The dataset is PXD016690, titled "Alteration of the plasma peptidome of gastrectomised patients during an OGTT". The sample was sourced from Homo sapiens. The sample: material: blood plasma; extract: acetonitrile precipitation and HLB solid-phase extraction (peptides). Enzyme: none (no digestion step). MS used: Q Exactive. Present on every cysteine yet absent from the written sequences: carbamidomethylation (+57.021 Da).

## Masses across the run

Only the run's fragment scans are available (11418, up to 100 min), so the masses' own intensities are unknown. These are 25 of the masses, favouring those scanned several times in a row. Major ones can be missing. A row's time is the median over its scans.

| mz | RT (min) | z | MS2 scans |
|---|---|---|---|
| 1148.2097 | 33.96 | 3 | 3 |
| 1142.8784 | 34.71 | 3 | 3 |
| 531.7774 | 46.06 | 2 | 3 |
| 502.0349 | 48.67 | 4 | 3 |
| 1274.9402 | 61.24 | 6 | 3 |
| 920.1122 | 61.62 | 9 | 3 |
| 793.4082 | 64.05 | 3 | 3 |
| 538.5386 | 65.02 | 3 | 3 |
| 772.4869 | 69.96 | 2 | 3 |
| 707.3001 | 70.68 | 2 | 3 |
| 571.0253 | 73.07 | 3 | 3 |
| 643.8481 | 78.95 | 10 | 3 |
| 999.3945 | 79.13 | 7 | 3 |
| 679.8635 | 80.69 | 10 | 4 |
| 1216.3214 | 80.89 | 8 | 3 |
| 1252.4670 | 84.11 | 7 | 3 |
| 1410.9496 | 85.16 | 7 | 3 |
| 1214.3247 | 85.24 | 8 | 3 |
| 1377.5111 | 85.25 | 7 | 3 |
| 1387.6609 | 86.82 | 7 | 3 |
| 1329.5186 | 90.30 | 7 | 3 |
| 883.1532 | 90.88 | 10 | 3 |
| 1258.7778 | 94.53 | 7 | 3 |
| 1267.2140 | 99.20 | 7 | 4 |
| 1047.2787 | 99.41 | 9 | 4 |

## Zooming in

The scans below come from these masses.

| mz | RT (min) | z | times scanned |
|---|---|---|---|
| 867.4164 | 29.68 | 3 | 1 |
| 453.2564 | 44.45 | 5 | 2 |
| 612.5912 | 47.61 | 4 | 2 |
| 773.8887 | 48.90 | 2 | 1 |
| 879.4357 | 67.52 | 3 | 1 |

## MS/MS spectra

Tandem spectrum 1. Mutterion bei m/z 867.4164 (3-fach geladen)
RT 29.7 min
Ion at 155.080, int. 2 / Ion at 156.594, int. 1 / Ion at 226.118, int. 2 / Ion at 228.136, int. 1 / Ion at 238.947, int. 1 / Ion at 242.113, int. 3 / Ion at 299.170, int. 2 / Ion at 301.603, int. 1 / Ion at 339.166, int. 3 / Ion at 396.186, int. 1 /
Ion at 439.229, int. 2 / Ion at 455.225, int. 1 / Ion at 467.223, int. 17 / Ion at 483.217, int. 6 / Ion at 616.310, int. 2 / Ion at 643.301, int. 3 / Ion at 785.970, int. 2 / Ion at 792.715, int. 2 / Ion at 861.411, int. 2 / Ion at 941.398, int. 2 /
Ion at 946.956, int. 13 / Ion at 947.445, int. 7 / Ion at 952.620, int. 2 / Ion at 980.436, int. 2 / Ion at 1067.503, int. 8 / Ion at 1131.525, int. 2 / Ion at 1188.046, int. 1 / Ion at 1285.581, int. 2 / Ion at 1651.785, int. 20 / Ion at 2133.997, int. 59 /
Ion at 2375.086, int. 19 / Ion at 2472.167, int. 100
Peak identities:
2133.997 y_19
1067.503 y_19++
2375.086 y_22
1188.046 y_22++
2472.167 y_23
226.118 b_2
467.223 b_5
861.411 precursor-H2O+++
155.080 int. PG
242.113 int. SPG
Suggested sequence: QPSPGSTLSSSRSVELNGFM[Oxidation]AFRE (0.50); else QPSP[Oxidation]GSTLSSSRSVELNGFMAFRE (0.10)

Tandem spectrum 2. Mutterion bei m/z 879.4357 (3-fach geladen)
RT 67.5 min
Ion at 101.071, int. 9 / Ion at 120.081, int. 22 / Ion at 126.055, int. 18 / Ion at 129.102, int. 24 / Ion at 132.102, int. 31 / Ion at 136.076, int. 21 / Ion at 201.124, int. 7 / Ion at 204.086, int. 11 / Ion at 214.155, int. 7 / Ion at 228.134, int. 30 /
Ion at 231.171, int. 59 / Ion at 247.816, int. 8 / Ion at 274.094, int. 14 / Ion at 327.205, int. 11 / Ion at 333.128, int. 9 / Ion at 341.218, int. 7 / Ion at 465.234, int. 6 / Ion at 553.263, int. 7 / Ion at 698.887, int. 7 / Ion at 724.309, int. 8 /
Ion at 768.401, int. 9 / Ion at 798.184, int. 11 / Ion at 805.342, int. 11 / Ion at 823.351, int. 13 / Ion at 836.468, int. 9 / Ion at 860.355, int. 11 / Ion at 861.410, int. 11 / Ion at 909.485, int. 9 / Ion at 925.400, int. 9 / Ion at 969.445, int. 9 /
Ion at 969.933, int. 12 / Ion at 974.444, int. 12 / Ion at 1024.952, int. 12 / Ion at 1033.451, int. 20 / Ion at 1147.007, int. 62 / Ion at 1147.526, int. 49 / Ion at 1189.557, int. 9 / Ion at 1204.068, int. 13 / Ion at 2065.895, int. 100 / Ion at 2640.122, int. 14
Peak identities:
132.102 y_1
231.171 y_2
823.351 b_7
805.342 b_13++
969.445 b_16++
2065.895 b_17
1033.451 b_17++
1147.007 b_20++
553.263 b_5-H2O
860.355 b_14-H2O++
1024.952 b_17-NH3++
201.124 int. SL
228.134 int. IGG
341.218 int. IGGL
101.071 immonium Q
120.081 immonium F
136.076 immonium Y
Suggested sequence: ESPKEHDPFTYDYQSLQIGGLVI (0.90)

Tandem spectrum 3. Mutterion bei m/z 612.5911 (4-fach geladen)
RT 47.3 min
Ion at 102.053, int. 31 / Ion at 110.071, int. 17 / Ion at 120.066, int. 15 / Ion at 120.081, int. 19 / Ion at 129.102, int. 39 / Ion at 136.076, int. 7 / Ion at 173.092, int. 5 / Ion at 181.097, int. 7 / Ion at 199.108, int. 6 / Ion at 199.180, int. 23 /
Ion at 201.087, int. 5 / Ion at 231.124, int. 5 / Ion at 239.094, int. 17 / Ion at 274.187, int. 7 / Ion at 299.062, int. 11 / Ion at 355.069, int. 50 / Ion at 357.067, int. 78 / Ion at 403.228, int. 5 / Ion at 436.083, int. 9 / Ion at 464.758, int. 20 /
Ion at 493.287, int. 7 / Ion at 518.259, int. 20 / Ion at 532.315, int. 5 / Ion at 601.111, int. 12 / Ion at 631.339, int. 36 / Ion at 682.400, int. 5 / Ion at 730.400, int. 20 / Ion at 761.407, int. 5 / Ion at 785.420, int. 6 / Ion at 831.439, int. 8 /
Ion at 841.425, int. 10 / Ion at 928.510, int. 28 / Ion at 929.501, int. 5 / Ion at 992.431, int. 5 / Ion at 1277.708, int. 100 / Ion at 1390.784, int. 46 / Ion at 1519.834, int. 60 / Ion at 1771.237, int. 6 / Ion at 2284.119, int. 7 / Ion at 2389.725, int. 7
Peak identities:
274.187 y_2
403.228 y_3
518.259 y_4
631.339 y_5
730.400 y_6
928.510 y_8
464.758 y_8++
929.501 y_16++
493.287 b_5
532.315 b_10++
1277.708 b_12
1390.784 b_13
1519.834 b_14
120.081 b_3-H2O++
181.097 int. PT-H2O
199.108 int. PT
102.053 immonium E
110.071 immonium H
Suggested sequence: AGKHVPRAVFVDLEPTVIDEVR (0.99)

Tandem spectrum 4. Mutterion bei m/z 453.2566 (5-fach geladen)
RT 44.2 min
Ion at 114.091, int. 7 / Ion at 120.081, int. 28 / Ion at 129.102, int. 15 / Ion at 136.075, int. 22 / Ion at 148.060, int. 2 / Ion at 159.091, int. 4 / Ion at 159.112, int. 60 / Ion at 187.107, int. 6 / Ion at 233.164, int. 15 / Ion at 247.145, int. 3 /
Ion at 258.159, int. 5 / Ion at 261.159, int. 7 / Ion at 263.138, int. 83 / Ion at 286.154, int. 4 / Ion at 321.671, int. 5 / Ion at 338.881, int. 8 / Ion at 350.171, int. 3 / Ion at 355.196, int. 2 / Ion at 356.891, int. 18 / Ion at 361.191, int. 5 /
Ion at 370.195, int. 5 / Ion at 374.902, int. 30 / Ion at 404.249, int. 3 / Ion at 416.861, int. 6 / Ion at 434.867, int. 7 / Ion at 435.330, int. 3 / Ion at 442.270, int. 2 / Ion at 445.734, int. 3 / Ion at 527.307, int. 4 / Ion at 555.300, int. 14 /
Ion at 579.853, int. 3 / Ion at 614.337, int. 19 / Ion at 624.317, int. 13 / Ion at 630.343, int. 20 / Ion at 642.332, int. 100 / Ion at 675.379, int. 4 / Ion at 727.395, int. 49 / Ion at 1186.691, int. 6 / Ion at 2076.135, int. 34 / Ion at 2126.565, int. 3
Peak identities:
148.060 y_1
404.249 y_3
630.343 y_5
727.395 y_6
445.734 y_7++
2076.135 y_17
187.107 b_2
355.196 y_6-H2O++
159.112 a_2
120.081 immonium F
136.075 immonium Y
159.091 immonium W
Suggested sequence: SVFLIKGDKVWVYPPEKKE (0.90)

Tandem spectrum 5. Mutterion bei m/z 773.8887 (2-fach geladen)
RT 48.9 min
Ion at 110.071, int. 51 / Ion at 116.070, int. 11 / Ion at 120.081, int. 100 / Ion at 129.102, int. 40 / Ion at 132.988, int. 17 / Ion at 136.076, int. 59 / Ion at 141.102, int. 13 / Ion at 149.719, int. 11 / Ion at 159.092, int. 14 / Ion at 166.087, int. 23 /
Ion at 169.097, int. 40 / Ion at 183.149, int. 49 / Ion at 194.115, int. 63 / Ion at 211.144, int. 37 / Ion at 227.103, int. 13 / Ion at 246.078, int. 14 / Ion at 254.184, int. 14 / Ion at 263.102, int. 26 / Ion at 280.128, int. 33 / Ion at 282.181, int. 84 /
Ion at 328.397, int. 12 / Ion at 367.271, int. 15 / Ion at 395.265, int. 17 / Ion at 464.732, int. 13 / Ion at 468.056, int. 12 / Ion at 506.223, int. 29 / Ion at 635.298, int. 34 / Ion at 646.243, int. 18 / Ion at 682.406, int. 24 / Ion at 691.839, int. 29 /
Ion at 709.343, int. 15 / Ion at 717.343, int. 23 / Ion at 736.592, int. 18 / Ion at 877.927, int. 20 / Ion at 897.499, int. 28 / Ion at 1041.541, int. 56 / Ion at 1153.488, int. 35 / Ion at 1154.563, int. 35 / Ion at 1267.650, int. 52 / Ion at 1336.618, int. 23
Peak identities:
166.087 y_1
280.128 y_2
506.223 y_4
1336.618 y_13
717.343 y_14++
211.144 b_2
282.181 b_3
395.265 b_4
682.406 b_6
897.499 b_9
1041.541 b_11
1267.650 b_13
263.102 y_2-NH3
183.149 a_2
254.184 a_3
367.271 a_4
141.102 int. PA-CO
169.097 int. PA
227.103 int. PE
120.081 immonium F
Suggested sequence: LPAIMRSGASGPENF (0.99)

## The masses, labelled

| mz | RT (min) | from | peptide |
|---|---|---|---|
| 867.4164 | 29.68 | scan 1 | QPSPGSTLSSSRSVELNGFM[Oxidation]AFRE (uncertain) |
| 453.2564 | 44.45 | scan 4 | SVFLIKGDKVWVYPPEKKE |
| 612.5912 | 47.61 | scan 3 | AGKHVPRAVFVDLEPTVIDEVR |
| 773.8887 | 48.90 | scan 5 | LPAIMRSGASGPENF |
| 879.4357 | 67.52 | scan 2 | ESPKEHDPFTYDYQSLQIGGLVI |